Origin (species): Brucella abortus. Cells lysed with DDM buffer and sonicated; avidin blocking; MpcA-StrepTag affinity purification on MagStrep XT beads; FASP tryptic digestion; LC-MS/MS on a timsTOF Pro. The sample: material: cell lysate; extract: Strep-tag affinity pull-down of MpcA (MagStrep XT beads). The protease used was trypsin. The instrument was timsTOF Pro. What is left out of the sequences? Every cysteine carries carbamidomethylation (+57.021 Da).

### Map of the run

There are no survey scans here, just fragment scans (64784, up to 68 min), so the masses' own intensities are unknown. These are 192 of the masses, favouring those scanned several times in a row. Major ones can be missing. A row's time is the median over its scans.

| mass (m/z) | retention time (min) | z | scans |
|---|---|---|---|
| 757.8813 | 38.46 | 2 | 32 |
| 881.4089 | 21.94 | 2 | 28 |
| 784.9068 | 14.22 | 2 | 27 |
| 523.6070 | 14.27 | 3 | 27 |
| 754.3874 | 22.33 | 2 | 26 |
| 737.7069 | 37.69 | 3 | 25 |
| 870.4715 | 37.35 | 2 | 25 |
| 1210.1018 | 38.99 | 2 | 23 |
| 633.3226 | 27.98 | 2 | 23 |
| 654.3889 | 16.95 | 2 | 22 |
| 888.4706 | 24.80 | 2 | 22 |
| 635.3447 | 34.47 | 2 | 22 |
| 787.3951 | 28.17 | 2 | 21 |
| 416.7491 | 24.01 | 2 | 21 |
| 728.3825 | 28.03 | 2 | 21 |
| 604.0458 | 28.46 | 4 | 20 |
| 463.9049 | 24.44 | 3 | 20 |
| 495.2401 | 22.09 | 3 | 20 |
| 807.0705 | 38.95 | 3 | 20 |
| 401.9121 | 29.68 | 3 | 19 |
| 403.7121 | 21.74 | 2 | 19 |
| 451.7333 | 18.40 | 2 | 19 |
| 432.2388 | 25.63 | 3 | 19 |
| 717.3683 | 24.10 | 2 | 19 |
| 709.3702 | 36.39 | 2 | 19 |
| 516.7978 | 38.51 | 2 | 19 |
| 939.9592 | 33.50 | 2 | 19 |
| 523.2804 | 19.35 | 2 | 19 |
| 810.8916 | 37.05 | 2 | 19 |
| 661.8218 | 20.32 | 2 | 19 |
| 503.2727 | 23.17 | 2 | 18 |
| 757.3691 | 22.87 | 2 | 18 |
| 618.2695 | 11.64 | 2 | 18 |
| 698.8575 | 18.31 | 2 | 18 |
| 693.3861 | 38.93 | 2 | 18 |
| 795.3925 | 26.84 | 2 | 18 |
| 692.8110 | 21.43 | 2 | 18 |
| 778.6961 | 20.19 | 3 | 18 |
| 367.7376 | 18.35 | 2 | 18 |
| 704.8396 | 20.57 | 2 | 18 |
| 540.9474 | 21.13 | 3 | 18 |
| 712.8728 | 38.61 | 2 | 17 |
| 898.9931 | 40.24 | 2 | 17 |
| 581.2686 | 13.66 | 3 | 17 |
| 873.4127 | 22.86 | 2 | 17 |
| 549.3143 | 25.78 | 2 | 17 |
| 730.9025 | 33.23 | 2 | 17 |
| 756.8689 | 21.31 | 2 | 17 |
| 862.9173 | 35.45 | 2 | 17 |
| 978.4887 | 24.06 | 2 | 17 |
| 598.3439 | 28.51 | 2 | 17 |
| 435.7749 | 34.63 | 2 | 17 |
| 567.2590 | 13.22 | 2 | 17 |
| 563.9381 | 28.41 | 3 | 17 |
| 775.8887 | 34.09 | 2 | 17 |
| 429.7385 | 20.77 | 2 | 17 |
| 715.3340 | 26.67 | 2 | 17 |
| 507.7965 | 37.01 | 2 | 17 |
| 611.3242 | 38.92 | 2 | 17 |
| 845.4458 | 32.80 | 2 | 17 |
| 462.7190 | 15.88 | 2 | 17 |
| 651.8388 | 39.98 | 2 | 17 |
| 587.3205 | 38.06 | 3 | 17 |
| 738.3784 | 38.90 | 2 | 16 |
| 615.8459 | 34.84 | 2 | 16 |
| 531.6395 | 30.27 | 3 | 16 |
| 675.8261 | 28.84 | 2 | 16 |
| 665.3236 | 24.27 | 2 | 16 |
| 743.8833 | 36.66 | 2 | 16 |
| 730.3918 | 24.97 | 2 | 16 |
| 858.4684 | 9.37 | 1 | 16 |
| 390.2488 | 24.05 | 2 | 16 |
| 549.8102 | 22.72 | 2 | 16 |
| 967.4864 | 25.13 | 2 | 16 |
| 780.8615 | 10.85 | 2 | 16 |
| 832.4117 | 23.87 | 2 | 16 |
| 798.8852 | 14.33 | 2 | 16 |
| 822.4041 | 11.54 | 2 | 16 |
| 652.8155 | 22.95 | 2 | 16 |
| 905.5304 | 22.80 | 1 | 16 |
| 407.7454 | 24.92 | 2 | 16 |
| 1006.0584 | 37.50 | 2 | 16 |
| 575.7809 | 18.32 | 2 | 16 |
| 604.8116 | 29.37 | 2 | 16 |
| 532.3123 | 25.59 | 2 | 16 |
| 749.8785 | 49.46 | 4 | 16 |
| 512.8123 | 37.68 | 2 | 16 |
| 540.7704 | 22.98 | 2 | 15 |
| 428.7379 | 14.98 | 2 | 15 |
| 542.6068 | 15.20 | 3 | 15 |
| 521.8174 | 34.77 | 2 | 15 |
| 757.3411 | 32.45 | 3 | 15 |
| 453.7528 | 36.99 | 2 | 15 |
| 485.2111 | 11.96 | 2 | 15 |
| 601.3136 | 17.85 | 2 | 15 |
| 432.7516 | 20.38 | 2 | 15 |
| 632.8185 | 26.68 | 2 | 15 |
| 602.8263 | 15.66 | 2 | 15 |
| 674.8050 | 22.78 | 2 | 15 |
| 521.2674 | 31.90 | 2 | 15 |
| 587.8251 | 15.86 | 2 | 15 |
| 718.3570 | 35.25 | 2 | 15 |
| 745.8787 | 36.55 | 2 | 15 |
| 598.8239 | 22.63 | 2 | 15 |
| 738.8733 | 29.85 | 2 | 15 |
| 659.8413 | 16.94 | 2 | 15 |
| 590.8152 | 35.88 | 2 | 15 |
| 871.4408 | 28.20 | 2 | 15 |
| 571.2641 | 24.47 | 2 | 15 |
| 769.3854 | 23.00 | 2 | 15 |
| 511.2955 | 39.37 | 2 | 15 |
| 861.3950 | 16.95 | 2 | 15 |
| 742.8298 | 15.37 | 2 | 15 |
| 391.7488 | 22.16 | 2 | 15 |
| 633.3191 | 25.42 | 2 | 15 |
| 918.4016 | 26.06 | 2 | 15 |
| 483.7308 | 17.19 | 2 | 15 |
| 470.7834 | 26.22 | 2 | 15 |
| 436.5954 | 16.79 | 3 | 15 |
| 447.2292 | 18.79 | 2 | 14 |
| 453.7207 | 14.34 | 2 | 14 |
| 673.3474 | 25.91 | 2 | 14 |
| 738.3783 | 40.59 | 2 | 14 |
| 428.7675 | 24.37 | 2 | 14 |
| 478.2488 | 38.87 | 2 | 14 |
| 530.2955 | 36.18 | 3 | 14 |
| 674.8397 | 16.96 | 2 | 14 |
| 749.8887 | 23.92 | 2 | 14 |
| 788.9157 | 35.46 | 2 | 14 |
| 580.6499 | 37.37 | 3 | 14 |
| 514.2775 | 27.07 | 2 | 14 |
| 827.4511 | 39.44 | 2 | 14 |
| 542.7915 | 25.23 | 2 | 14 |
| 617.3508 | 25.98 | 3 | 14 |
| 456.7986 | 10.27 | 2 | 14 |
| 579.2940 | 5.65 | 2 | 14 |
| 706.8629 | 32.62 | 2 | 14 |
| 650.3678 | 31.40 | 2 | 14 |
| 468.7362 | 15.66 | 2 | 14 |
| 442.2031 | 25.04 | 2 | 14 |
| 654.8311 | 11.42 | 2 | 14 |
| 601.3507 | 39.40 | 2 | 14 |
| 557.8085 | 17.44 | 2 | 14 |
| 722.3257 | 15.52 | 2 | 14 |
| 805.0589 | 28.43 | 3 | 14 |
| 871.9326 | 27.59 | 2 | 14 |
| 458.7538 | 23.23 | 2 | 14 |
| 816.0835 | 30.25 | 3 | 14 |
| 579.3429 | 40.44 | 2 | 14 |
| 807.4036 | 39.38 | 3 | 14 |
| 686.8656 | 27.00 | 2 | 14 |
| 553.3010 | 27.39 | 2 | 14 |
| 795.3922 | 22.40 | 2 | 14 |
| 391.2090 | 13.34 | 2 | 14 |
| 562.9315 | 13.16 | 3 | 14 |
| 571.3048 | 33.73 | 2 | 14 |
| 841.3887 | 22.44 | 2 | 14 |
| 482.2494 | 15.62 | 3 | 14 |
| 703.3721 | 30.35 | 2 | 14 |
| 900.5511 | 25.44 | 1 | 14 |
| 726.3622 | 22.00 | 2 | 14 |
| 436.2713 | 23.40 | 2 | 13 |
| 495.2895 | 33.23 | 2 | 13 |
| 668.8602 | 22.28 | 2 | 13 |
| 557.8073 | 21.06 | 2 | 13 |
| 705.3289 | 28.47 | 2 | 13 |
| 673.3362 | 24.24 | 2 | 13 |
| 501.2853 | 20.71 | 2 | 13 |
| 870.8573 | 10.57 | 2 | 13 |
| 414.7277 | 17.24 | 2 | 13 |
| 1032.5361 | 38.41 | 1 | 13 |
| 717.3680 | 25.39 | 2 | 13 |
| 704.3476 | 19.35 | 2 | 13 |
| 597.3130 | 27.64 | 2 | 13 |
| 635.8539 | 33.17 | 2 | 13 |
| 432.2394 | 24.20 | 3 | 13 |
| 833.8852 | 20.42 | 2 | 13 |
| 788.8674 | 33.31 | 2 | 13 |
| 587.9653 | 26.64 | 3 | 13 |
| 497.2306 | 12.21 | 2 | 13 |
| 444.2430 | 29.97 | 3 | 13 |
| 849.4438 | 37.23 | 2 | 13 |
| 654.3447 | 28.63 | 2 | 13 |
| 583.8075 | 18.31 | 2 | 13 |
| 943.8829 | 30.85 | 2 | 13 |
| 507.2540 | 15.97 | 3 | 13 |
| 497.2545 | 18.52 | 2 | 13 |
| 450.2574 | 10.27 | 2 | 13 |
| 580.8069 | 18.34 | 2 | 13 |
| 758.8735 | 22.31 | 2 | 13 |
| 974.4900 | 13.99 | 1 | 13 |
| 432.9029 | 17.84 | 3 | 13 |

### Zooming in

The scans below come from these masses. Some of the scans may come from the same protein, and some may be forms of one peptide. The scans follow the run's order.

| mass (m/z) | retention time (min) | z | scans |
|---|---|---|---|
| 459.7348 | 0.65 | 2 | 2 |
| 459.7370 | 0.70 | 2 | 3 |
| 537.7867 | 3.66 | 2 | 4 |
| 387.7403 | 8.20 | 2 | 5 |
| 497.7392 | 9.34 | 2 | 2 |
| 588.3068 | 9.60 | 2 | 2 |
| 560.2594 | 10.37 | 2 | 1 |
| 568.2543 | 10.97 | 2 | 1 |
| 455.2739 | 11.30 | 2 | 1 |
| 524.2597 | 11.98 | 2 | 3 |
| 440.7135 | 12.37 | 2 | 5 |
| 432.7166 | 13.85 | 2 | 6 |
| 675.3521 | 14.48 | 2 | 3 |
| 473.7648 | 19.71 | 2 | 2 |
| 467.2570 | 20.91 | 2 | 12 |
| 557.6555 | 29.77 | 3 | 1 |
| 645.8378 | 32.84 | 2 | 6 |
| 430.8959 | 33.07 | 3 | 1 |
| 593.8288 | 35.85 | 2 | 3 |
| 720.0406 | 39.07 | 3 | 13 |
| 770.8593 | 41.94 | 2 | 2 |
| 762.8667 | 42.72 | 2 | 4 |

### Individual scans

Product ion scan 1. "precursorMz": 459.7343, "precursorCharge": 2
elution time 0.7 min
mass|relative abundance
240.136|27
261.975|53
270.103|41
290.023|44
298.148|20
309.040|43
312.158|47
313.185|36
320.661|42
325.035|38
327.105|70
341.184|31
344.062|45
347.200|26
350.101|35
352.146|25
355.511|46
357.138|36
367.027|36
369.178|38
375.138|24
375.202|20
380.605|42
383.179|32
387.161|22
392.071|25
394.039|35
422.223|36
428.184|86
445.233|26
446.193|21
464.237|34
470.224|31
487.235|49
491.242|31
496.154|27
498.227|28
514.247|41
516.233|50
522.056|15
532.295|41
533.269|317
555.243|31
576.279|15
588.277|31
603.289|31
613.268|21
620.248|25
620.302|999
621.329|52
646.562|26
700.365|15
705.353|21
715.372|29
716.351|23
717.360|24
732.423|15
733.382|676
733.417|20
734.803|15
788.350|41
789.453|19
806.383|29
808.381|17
Peak annotations: y3 = 375.202 | y5 = 533.269 | y6 = 620.302 | y7 = 733.382 | y5-NH3 = 516.233 | y7-H2O = 715.372 | y7-NH3 = 716.351 | y8-H2O++ = 422.223 | b4-NH3 = 369.178
Likeliest peptide: GQISGTEAR [near certain]
From: Elongation factor G (fusA, Q57CQ5)

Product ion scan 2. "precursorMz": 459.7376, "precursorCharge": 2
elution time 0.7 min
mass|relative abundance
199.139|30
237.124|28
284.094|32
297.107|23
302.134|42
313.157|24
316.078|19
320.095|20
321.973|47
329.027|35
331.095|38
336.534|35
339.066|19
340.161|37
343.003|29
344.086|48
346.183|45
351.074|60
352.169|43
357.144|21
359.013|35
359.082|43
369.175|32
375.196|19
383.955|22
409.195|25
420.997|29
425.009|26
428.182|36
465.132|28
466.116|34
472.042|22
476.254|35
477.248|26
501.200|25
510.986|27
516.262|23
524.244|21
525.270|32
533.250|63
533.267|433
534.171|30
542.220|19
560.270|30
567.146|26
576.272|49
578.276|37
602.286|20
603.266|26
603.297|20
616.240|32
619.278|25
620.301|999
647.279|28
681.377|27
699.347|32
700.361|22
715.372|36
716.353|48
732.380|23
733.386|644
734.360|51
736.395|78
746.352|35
Same precursor as scan 1 and at about the same time. Shared peaks include scan 1's y3, y5, y6 and y7.
Peak annotations: y3 = 375.196 | y4 = 476.254 | y5 = 533.267 | y6 = 620.301 | y7 = 733.386 | y6-H2O = 602.286 | y6-NH3 = 603.266 | y7-H2O = 715.372 | y7-NH3 = 716.353 | b4-NH3 = 369.175 | TEA internal = 302.134
Likeliest peptide: GQISGTEAR [near certain]
From: Elongation factor G (fusA, Q57CQ5)

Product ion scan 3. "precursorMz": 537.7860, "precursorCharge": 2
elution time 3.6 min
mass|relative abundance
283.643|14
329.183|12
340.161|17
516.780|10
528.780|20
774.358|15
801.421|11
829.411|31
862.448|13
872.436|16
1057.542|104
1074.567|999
Peak annotations: b8 = 829.411 | a8 = 801.421 | p-H2O++ = 528.780 | p = 1074.567
Likeliest peptide: RGQISGTEAR [toss-up]
From: Elongation factor G (fusA, Q57CQ5), if the peptide is right

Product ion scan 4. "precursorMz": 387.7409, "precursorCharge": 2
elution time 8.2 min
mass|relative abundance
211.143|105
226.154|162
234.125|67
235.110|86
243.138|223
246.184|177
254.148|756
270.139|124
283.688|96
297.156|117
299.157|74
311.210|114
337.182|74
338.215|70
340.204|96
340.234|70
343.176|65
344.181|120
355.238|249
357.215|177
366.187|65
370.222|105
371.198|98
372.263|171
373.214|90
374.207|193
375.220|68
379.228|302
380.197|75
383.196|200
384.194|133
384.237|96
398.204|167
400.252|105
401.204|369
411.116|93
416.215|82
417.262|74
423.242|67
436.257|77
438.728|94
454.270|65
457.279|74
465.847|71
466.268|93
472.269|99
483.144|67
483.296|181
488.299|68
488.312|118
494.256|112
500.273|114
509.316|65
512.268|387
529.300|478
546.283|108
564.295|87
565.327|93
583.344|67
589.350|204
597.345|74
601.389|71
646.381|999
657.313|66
Peak annotations: y2 = 246.184 | y3 = 375.220 | y4 = 488.312 | y5 = 589.350 | y6 = 646.381 | b4 = 400.252 | b5 = 529.300 | y3-H2O = 357.215 | b5-NH3 = 512.268 | a4 = 372.263 | p-NH3++ = 379.228 | TIE internal = 344.181 | GTIE internal = 401.204
Likeliest peptide: KGTIEVK [near certain]
From: Elongation factor G (fusA, Q57CQ5)

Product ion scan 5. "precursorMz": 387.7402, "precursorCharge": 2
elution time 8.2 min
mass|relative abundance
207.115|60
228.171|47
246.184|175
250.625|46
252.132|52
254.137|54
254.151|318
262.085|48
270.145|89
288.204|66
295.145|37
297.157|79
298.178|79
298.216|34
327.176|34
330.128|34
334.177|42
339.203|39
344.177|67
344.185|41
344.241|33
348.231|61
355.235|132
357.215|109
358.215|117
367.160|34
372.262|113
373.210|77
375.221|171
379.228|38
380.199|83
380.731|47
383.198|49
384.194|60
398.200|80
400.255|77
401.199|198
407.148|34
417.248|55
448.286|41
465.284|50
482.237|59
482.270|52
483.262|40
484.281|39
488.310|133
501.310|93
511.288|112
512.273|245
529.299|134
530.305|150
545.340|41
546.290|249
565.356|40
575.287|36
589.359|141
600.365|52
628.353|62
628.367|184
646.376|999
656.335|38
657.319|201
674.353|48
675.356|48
Same precursor as scan 4 and at about the same time. Recurring here: that scan's b4, b5, y2, y3, y4, y5 and y6.
Peak annotations: y2 = 246.184 | y3 = 375.221 | y4 = 488.310 | y5 = 589.359 | y6 = 646.376 | b4 = 400.255 | b5 = 529.299 | b6 = 628.367 | y2-H2O = 228.171 | y3-H2O = 357.215 | b3-NH3 = 270.145 | b5-H2O = 511.288 | b5-NH3 = 512.273 | a4 = 372.262 | p-NH3++ = 379.228
Likeliest peptide: KGTIEVK [near certain]
From: Elongation factor G (fusA, Q57CQ5)

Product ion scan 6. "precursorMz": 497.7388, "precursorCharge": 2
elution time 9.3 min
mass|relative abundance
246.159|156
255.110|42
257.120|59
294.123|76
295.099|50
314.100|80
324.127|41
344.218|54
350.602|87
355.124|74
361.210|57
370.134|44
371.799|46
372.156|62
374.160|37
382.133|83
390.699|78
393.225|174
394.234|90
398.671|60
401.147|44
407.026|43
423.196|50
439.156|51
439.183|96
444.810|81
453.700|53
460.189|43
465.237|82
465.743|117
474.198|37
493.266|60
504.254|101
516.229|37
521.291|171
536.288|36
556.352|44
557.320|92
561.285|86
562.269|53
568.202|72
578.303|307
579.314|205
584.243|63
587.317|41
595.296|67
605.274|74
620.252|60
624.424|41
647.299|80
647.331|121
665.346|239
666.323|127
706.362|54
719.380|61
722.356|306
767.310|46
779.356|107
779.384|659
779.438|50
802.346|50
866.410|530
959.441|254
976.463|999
Peak annotations: y2 = 246.159 | y3 = 393.225 | y4 = 521.291 | y5 = 578.303 | y6 = 665.346 | y7 = 722.356 | y8 = 779.384 | y9 = 866.410 | b6 = 474.198 | y4-NH3 = 504.254 | y5-NH3 = 561.285 | y6-H2O = 647.331 | b3-H2O = 255.110 | b7-H2O = 584.243 | b9-H2O = 802.346
Likeliest peptide: QSGGSGQFAR [near certain]
From: Elongation factor G (fusA, Q57CQ5)

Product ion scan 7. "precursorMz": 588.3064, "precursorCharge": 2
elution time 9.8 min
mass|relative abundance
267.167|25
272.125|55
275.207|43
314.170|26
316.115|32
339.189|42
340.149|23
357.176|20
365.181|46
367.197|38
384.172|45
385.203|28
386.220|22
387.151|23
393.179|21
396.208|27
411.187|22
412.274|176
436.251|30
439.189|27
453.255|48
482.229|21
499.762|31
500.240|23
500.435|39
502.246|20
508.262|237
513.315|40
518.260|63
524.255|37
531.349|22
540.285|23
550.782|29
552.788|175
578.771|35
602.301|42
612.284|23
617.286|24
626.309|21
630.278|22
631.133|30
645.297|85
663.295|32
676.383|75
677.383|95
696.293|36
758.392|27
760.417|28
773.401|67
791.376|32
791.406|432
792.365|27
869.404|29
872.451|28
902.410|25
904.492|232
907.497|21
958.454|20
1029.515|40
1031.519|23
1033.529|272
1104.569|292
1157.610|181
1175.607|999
Peak annotations: y2 = 275.207 | y3 = 412.274 | y4 = 513.315 | y5 = 676.383 | y6 = 791.406 | y6++ = 396.208 | y7 = 904.492 | y8 = 1033.529 | y9 = 1104.569 | y9++ = 552.788 | b3 = 272.125 | b4 = 385.203 | b5 = 500.240 | b6 = 663.295 | b9 = 1029.515 | y6-H2O = 773.401 | y8-H2O++ = 508.262 | b4-H2O = 367.197 | b5-H2O = 482.229 | b6-H2O = 645.297 | p = 1175.607 | AEI internal = 314.170
Likeliest peptide: AAEIDYTHKK [near certain]
From: Elongation factor G (fusA, Q57CQ5)

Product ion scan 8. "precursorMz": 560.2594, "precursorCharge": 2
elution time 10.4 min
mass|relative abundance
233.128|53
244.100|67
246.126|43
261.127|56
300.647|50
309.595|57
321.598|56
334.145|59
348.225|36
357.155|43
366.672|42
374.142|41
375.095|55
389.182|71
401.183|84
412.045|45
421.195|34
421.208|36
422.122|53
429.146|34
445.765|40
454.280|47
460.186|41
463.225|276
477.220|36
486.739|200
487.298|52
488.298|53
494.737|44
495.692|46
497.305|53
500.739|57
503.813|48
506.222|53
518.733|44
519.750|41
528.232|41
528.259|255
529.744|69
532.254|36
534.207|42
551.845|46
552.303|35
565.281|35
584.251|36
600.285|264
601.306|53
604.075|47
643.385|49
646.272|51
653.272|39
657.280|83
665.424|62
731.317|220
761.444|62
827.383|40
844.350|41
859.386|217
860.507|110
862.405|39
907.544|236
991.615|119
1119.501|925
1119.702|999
Peak annotations: y4 = 463.225 | y5 = 600.285 | y5++ = 300.647 | y6 = 731.317 | y7 = 859.386 | y8++ = 486.739 | b2 = 261.127 | b3 = 389.182 | b5 = 657.280 | y6-H2O++ = 357.155 | y7-H2O++ = 421.195 | a2 = 233.128 | p-CH4SO++ = 528.259 | p = 1119.501
Likeliest peptide: M(+15.99)LQMHSNSR [near certain]
From: Elongation factor G (fusA, Q57CQ5)

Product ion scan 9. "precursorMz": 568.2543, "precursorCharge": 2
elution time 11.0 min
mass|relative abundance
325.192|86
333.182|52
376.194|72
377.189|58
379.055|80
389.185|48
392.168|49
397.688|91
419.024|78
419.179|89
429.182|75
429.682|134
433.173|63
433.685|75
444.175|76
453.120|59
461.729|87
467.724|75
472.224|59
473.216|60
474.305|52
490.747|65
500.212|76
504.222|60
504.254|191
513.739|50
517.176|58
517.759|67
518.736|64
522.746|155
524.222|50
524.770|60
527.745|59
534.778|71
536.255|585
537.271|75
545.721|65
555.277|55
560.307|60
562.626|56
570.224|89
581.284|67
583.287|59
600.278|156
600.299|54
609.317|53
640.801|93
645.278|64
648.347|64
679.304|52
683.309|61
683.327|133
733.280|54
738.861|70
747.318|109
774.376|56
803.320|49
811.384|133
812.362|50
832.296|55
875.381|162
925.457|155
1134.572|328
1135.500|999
Relative to scan 8, this peptide measures about 15.99 Da heavier. The peaks in common include scan 8's b3 and y5. Shifted by that mass: that scan's y6 to 747.318, y7 to 875.381.
Peak annotations: y3 = 376.194 | y5 = 600.278 | y6 = 747.318 | y7 = 875.381 | b3 = 389.185 | y6-CH4SO = 683.327 | y7-CH4SO = 811.384 | y7-H2O++ = 429.182 | y7-NH3++ = 429.682 | b4-CH4SO = 472.224 | p-CH4SO++ = 536.255 | p = 1135.500
Likeliest peptide: M(+15.99)LQM(+15.99)HSNSR [very likely]
From: Elongation factor G (fusA, Q57CQ5)

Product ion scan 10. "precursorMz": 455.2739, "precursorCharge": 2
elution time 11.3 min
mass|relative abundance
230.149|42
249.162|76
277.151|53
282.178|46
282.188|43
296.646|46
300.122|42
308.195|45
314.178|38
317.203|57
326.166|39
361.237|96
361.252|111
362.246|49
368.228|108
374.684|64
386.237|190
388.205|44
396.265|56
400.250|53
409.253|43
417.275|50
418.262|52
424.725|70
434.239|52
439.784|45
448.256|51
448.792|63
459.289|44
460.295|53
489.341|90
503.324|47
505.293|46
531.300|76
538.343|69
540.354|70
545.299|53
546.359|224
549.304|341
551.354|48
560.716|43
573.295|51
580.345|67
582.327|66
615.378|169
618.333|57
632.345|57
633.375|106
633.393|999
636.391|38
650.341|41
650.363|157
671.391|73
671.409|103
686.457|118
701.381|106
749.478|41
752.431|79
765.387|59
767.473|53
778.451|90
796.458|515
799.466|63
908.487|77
Peak annotations: y3 = 361.252 | y4 = 489.341 | y5 = 546.359 | y6 = 633.393 | y6++ = 317.203 | y7 = 796.458 | b2 = 277.151 | b5 = 549.304 | y2-H2O = 230.149 | y6-H2O = 615.378 | y6-H2O++ = 308.195 | y7-H2O = 778.451 | b5-H2O = 531.300 | a2 = 249.162
Likeliest peptide: IYSGKLTK [near certain]
From: Elongation factor G (fusA, Q57CQ5)

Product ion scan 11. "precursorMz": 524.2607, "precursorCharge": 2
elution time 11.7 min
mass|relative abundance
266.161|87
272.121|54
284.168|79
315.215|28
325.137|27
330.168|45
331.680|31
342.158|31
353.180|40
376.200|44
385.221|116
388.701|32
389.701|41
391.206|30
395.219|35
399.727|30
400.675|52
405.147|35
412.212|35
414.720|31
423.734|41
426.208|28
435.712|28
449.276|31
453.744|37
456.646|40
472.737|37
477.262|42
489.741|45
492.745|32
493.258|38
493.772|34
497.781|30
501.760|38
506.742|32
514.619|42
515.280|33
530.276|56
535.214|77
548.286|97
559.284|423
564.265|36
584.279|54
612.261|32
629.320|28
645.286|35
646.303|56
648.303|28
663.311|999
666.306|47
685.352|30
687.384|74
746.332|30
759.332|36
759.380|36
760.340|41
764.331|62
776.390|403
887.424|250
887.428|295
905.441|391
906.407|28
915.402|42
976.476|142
Relative to scan 7, this peptide measures about 128.09 Da lighter. Recurring here: that scan's b3. Shifted by that mass: scan 7's y4 to 385.221 (y3 here), y5 to 548.286 (y4 here), y7 to 776.390 (y6 here), y8 to 905.441 (y7 here), y9 to 976.476 (y8 here).
Peak annotations: y2 = 284.168 | y3 = 385.221 | y4 = 548.286 | y6 = 776.390 | y6++ = 388.701 | y7 = 905.441 | y8 = 976.476 | b3 = 272.121 | b6 = 663.311 | y2-H2O = 266.161 | y4-H2O = 530.276 | y6-NH3 = 759.380 | y7-H2O = 887.428 | b6-H2O = 645.286 | b7-H2O = 746.332
Likeliest peptide: AAEIDYTHK [near certain]
From: Elongation factor G (fusA, Q57CQ5)

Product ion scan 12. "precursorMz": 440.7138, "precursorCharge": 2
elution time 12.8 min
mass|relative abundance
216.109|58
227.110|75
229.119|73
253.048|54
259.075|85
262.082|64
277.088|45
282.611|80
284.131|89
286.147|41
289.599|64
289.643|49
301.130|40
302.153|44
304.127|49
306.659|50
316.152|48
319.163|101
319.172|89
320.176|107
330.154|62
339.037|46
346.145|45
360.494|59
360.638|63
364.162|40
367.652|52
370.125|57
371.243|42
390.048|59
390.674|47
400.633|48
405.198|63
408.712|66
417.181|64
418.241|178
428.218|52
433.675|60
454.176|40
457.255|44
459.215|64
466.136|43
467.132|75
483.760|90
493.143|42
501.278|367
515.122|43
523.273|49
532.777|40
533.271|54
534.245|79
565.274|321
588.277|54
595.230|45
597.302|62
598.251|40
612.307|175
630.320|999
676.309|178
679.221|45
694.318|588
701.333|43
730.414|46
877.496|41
Peak annotations: y3 = 319.172 | y4 = 418.241 | y5 = 565.274 | y6 = 694.318 | b3 = 316.152 | y5-CH4SO = 501.278 | y6-CH4SO = 630.320 | y6-H2O = 676.309 | p-CH4SO++ = 408.712
Likeliest peptide: SVEM(+15.99)VGSR [near certain]
From: Elongation factor G (fusA, Q57CQ5)

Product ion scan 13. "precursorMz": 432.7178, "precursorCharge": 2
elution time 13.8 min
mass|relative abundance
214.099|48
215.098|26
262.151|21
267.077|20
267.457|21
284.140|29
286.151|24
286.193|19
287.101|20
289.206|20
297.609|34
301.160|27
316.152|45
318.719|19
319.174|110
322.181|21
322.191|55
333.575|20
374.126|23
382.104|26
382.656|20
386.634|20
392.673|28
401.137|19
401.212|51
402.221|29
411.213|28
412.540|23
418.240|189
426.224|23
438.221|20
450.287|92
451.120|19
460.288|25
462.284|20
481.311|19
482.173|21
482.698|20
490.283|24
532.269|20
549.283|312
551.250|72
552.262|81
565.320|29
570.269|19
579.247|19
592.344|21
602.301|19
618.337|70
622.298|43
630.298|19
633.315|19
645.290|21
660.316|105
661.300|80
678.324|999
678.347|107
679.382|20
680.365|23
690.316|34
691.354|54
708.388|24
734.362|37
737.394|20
Relative to scan 12, this peptide measures about 15.99 Da lighter. Recurring here: scan 12's b3, y3 and y4. Shifted by that mass: scan 12's y5 to 549.283, y6 to 678.324.
Peak annotations: y2 = 262.151 | y3 = 319.174 | y4 = 418.240 | y5 = 549.283 | y6 = 678.324 | b3 = 316.152 | b7 = 690.316 | y3-H2O = 301.160 | y4-NH3 = 401.212 | y6-H2O = 660.316 | y6-NH3 = 661.300
Likeliest peptide: SVEMVGSR [near certain]
From: Elongation factor G (fusA, Q57CQ5)

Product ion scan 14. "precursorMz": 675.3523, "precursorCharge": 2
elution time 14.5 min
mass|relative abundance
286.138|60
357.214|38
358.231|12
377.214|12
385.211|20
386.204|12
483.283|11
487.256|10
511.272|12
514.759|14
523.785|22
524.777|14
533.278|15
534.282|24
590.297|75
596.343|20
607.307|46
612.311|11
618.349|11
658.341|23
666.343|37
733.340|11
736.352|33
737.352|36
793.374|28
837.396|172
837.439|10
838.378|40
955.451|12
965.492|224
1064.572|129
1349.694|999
Peak annotations: y3 = 377.214 | y5 = 607.307 | y6 = 736.352 | y7 = 837.396 | y8 = 965.492 | y9 = 1064.572 | y10++ = 590.297 | b3 = 286.138 | b4 = 385.211 | y9-H2O++ = 523.785 | b6-H2O = 596.343 | a4 = 357.214 | p-H2O++ = 666.343 | p = 1349.694
Likeliest peptide: GIDVKTETETTR [near certain]
From: Elongation factor G (fusA, Q57CQ5)

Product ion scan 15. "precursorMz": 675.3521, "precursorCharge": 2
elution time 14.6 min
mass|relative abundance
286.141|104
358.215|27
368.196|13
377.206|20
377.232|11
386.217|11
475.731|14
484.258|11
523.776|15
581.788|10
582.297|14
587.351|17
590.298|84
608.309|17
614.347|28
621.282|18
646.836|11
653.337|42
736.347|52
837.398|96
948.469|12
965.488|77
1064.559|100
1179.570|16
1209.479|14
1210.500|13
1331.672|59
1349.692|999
Same precursor as scan 14 and at about the same time. The peaks in common include scan 14's b3, y6, y7, y8, y9 and y10++.
Peak annotations: y6 = 736.347 | y7 = 837.398 | y8 = 965.488 | y9 = 1064.559 | y10 = 1179.570 | y10++ = 590.298 | y11++ = 646.836 | b3 = 286.141 | b6 = 614.347 | y8-NH3 = 948.469 | y9-H2O++ = 523.776 | y10-NH3++ = 581.788 | p = 1349.692
Likeliest peptide: GIDVKTETETTR [near certain]
From: Elongation factor G (fusA, Q57CQ5)

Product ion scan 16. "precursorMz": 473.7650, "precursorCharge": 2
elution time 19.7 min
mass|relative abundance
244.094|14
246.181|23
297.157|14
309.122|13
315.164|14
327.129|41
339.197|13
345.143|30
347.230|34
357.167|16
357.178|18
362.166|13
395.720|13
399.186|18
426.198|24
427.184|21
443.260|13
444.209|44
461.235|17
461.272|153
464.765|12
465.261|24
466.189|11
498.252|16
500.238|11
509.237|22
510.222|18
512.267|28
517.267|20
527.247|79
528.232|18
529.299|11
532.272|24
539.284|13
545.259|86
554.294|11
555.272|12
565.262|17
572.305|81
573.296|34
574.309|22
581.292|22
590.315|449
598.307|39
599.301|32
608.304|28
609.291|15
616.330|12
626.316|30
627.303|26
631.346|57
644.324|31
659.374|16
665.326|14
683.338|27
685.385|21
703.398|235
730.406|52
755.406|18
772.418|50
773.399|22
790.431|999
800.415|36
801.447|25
Peak annotations: y2 = 246.181 | y3 = 347.230 | y4 = 461.272 | y5 = 590.315 | y6 = 703.398 | y7 = 790.431 | y7++ = 395.720 | b8 = 800.415 | y4-H2O = 443.260 | y5-H2O = 572.305 | y6-H2O = 685.385 | y7-H2O = 772.418 | y7-NH3 = 773.399 | b7-H2O = 683.338 | EN internal = 244.094 | NTV-H2O internal = 297.157 | NTV internal = 315.164 | ENT-H2O internal = 327.129 | ENT internal = 345.143 | LEN internal = 357.178 | SLEN internal = 444.209
Likeliest peptide: GVSLENTVK [near certain]
From: Elongation factor G (fusA, Q57CQ5)
Further peaks fit a co-eluting peptide: FAVVANEAK (2+), giving y4 = 461.235 | y5 = 532.272 | y6 = 631.346 | y7 = 730.406 | y8 = 801.447

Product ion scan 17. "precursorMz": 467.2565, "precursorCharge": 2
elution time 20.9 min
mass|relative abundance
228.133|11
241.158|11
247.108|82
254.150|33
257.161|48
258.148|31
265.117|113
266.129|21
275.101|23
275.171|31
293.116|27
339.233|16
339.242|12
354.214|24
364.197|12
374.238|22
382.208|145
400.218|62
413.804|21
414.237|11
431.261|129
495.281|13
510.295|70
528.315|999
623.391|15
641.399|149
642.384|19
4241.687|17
Peak annotations: y2 = 275.171 | y3 = 374.238 | y4 = 431.261 | y5 = 528.315 | y6 = 641.399 | b2 = 293.116 | y2-H2O = 257.161 | y2-NH3 = 258.148 | y4-NH3 = 414.237 | b2-H2O = 275.101 | a2 = 265.117 | VQ internal = 228.133 | PGV internal = 254.150 | PGVQ internal = 382.208
Likeliest peptide: EYIPGVQK [near certain]
From: Elongation factor G (fusA, Q57CQ5)

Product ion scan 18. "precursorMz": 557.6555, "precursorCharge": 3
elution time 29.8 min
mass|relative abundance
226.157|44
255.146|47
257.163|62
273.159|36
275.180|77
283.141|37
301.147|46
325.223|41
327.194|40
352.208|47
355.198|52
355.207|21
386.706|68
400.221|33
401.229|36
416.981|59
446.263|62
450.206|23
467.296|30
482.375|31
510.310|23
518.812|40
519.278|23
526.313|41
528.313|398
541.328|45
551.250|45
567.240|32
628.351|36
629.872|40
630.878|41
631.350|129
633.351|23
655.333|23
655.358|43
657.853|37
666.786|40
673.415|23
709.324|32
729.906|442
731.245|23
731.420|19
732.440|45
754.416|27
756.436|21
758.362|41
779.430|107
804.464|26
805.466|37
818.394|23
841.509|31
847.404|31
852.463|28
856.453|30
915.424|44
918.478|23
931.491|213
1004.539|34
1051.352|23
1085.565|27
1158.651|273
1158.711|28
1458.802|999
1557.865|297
Peak annotations: y5 = 528.313 | y7 = 804.464 | y10 = 1158.651 | y14 = 1458.802 | y14++ = 729.906 | y15 = 1557.865 | y15++ = 779.430 | y2-H2O = 257.163 | b15-NH3++ = 754.416 | PK internal = 226.157 | VPK internal = 325.223 | PKE internal = 355.198 | PKEYI internal = 631.350
Likeliest peptide: IVGGSVPKEYIPGVQK [very likely]
From: Elongation factor G (fusA, Q57CQ5)

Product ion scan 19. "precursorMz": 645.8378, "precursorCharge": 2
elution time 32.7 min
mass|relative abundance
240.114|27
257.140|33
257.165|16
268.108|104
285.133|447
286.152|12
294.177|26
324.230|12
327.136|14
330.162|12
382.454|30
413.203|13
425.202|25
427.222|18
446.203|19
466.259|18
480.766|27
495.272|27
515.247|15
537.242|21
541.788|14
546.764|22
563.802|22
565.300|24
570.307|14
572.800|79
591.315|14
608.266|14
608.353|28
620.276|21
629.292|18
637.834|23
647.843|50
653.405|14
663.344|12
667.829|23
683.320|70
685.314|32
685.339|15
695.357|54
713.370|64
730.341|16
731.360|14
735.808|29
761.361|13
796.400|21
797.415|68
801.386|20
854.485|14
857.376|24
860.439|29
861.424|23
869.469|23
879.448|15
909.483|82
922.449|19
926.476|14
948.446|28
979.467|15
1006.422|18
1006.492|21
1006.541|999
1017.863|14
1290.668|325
Peak annotations: y2 = 294.177 | y4 = 466.259 | y6 = 683.320 | y7 = 796.400 | y8 = 909.483 | y9 = 1006.541 | b2 = 285.133 | b4 = 495.272 | b5 = 608.353 | b7++ = 413.203 | b9-H2O = 979.467 | a2 = 257.140 | p = 1290.668
Likeliest peptide: FHPILCGTAFK [near certain]
From: Elongation factor G (fusA, Q57CQ5)

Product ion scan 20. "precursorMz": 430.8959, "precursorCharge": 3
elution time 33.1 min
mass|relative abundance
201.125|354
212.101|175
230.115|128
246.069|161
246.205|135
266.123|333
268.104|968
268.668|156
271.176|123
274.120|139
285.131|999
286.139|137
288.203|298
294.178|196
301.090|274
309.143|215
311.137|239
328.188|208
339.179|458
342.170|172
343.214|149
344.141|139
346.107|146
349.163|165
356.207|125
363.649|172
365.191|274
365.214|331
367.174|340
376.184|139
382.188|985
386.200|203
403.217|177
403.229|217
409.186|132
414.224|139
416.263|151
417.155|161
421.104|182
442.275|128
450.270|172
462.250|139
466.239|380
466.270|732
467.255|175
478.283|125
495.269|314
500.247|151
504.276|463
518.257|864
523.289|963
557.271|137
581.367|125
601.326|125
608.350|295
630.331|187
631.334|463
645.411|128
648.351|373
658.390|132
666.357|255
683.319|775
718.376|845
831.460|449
Same neutral mass as scan 19, in a different charge state and at about the same time. Recurring here: that scan's b2, b4, b5, y2, y4 and y6.
Peak annotations: y2 = 294.178 | y3 = 365.214 | y4 = 466.270 | y5 = 523.289 | y6 = 683.319 | b2 = 285.131 | b3 = 382.188 | b4 = 495.269 | b5 = 608.350
Likeliest peptide: FHPILCGTAFK [near certain]
From: Elongation factor G (fusA, Q57CQ5)

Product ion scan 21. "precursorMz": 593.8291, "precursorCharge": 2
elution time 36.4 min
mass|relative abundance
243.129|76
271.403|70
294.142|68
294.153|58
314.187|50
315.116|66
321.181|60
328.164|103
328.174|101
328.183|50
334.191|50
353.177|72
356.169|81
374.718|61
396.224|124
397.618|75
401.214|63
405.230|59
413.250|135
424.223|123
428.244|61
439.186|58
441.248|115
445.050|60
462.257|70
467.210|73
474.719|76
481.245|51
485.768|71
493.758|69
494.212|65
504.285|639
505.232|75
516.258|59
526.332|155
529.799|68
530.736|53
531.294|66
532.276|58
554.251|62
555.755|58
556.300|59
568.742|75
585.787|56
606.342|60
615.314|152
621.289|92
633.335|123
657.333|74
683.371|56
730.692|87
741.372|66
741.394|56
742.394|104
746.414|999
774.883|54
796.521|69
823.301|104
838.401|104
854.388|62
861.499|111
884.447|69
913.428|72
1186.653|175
Peak annotations: y2 = 294.153 | y4 = 504.285 | y5 = 633.335 | y6 = 746.414 | y9++ = 529.799 | b4 = 328.164 | b5 = 441.248 | b7 = 683.371 | y5-H2O = 615.314 | y8-NH3++ = 485.768 | b5-NH3 = 424.223 | a5 = 413.250 | p = 1186.653
Likeliest peptide: AGAQLLEPIM(+15.99)K [near certain]
From: Elongation factor G (fusA, Q57CQ5)

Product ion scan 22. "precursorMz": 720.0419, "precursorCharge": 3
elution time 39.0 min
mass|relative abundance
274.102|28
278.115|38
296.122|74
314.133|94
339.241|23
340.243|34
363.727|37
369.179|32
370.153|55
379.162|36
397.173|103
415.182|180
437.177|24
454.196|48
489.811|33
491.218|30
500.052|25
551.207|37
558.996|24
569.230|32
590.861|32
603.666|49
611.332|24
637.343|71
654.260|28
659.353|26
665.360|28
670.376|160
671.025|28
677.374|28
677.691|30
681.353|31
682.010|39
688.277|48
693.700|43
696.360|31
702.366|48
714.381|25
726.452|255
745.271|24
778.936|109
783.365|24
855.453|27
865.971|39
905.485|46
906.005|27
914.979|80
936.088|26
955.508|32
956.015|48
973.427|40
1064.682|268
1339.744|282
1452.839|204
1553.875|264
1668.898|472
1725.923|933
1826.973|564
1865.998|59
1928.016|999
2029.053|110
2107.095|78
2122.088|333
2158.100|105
Peak annotations: y6 = 726.452 | y6++ = 363.727 | y9 = 1064.682 | y11 = 1339.744 | y11++ = 670.376 | y12 = 1452.839 | y13 = 1553.875 | y14 = 1668.898 | y15 = 1725.923 | y16 = 1826.973 | y17 = 1928.016 | y18 = 2029.053 | y16-NH3++ = 905.485 | y17-H2O++ = 955.508 | b3-H2O = 314.133 | b4-H2O = 415.182 | b7-H2O = 688.277 | p = 2158.100 | TGD internal = 274.102 | PLK internal = 339.241 | y17-H2O++ isotope = 956.015
Likeliest peptide: ETTTGDTLCDPLKPVILER [near certain]
From: Elongation factor G (fusA, Q57CQ5)

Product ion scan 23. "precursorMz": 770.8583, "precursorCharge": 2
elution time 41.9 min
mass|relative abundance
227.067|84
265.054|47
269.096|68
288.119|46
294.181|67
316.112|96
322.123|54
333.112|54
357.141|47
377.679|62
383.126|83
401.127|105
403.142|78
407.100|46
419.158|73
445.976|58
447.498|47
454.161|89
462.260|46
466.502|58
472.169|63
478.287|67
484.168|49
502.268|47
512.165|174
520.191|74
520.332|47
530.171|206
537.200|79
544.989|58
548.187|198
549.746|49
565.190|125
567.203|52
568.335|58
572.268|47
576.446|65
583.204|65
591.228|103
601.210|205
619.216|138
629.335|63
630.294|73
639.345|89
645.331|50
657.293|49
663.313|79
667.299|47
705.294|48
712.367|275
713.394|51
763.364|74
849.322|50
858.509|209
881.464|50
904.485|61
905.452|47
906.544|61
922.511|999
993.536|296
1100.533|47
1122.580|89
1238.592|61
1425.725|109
Peak annotations: y2 = 294.181 | y6 = 712.367 | y8 = 922.511 | y9 = 993.536 | y10 = 1122.580 | b5 = 548.187 | b6 = 619.216 | y8-CH4SO = 858.509 | y8-H2O = 904.485 | b4-H2O = 401.127 | b5-H2O = 530.171 | b6-H2O = 601.210 | DEA internal = 316.112 | SDEA internal = 403.142
Likeliest peptide: ESSDEAPLSM(+15.99)LAFK [very likely]
From: Elongation factor G (fusA, Q57CQ5)

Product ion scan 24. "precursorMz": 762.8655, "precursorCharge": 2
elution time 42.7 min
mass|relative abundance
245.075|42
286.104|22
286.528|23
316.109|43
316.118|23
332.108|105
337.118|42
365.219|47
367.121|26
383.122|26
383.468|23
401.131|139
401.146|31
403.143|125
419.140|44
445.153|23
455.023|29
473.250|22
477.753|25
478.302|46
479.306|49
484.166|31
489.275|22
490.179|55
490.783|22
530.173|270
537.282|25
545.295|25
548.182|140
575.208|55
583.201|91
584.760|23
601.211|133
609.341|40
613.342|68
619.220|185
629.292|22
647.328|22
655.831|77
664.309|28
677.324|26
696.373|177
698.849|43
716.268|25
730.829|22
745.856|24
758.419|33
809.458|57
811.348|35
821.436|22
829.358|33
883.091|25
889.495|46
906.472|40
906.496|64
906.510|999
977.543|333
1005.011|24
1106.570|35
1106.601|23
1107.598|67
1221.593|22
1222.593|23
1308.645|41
Relative to scan 23, this peptide measures about 15.99 Da lighter. Shared peaks include scan 23's b5 and b6. Moved by the same mass: that scan's y6 to 696.373, y8 to 906.510, y9 to 977.543, y10 to 1106.601.
Peak annotations: y3 = 365.219 | y4 = 478.302 | y5 = 609.341 | y6 = 696.373 | y7 = 809.458 | y8 = 906.510 | y9 = 977.543 | y9++ = 489.275 | y10 = 1106.601 | y12 = 1308.645 | b4 = 419.140 | b5 = 548.182 | b6 = 619.220 | b7 = 716.268 | b8 = 829.358 | b3-H2O = 286.104 | b4-H2O = 401.131 | b5-H2O = 530.173 | b6-H2O = 601.211 | b8-H2O = 811.348 | DE internal = 245.075 | SDE internal = 332.108 | SDEA internal = 403.143
Likeliest peptide: ESSDEAPLSMLAFK [near certain]
From: Elongation factor G (fusA, Q57CQ5)

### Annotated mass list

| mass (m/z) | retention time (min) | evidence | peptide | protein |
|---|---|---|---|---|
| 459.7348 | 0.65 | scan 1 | GQISGTEAR | fusA |
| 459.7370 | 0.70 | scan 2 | GQISGTEAR | fusA |
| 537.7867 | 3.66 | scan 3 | RGQISGTEAR (uncertain) | fusA, if the peptide is right |
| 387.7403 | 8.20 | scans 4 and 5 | KGTIEVK | fusA |
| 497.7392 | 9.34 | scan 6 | QSGGSGQFAR | fusA |
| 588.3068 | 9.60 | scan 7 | AAEIDYTHKK | fusA |
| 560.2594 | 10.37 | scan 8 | M(+15.99)LQMHSNSR | fusA |
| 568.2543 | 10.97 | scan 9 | M(+15.99)LQM(+15.99)HSNSR | fusA |
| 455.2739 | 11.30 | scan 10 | IYSGKLTK | fusA |
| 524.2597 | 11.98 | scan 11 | AAEIDYTHK | fusA |
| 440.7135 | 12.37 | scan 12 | SVEM(+15.99)VGSR | fusA |
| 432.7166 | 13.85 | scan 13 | SVEMVGSR | fusA |
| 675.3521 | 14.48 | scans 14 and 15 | GIDVKTETETTR | fusA |
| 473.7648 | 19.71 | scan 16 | GVSLENTVK | fusA |
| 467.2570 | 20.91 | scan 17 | EYIPGVQK | fusA |
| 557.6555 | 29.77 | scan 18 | IVGGSVPKEYIPGVQK | fusA |
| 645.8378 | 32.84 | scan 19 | FHPILCGTAFK | fusA |
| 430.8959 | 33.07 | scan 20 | FHPILCGTAFK | fusA |
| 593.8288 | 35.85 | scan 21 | AGAQLLEPIM(+15.99)K | fusA |
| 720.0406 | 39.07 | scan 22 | ETTTGDTLCDPLKPVILER | fusA |
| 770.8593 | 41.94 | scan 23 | ESSDEAPLSM(+15.99)LAFK | fusA |
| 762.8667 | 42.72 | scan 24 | ESSDEAPLSMLAFK | fusA |

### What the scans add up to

- Scans 1, 2, 4, 5, 6, 7, 8, 9, 10, 11, 12, 13, 14, 15, 16, 17, 18, 19, 20, 21, 22, 23 and 24: 16 peptides of Elongation factor G (fusA, Q57CQ5). These scans cover residues 152-159, 251-268, 294-319, 334-350, 359-367, 386-404, 493-512, 531-546, 599-609 and 631-639 of its 694 residues. Scan 3 may belong here too.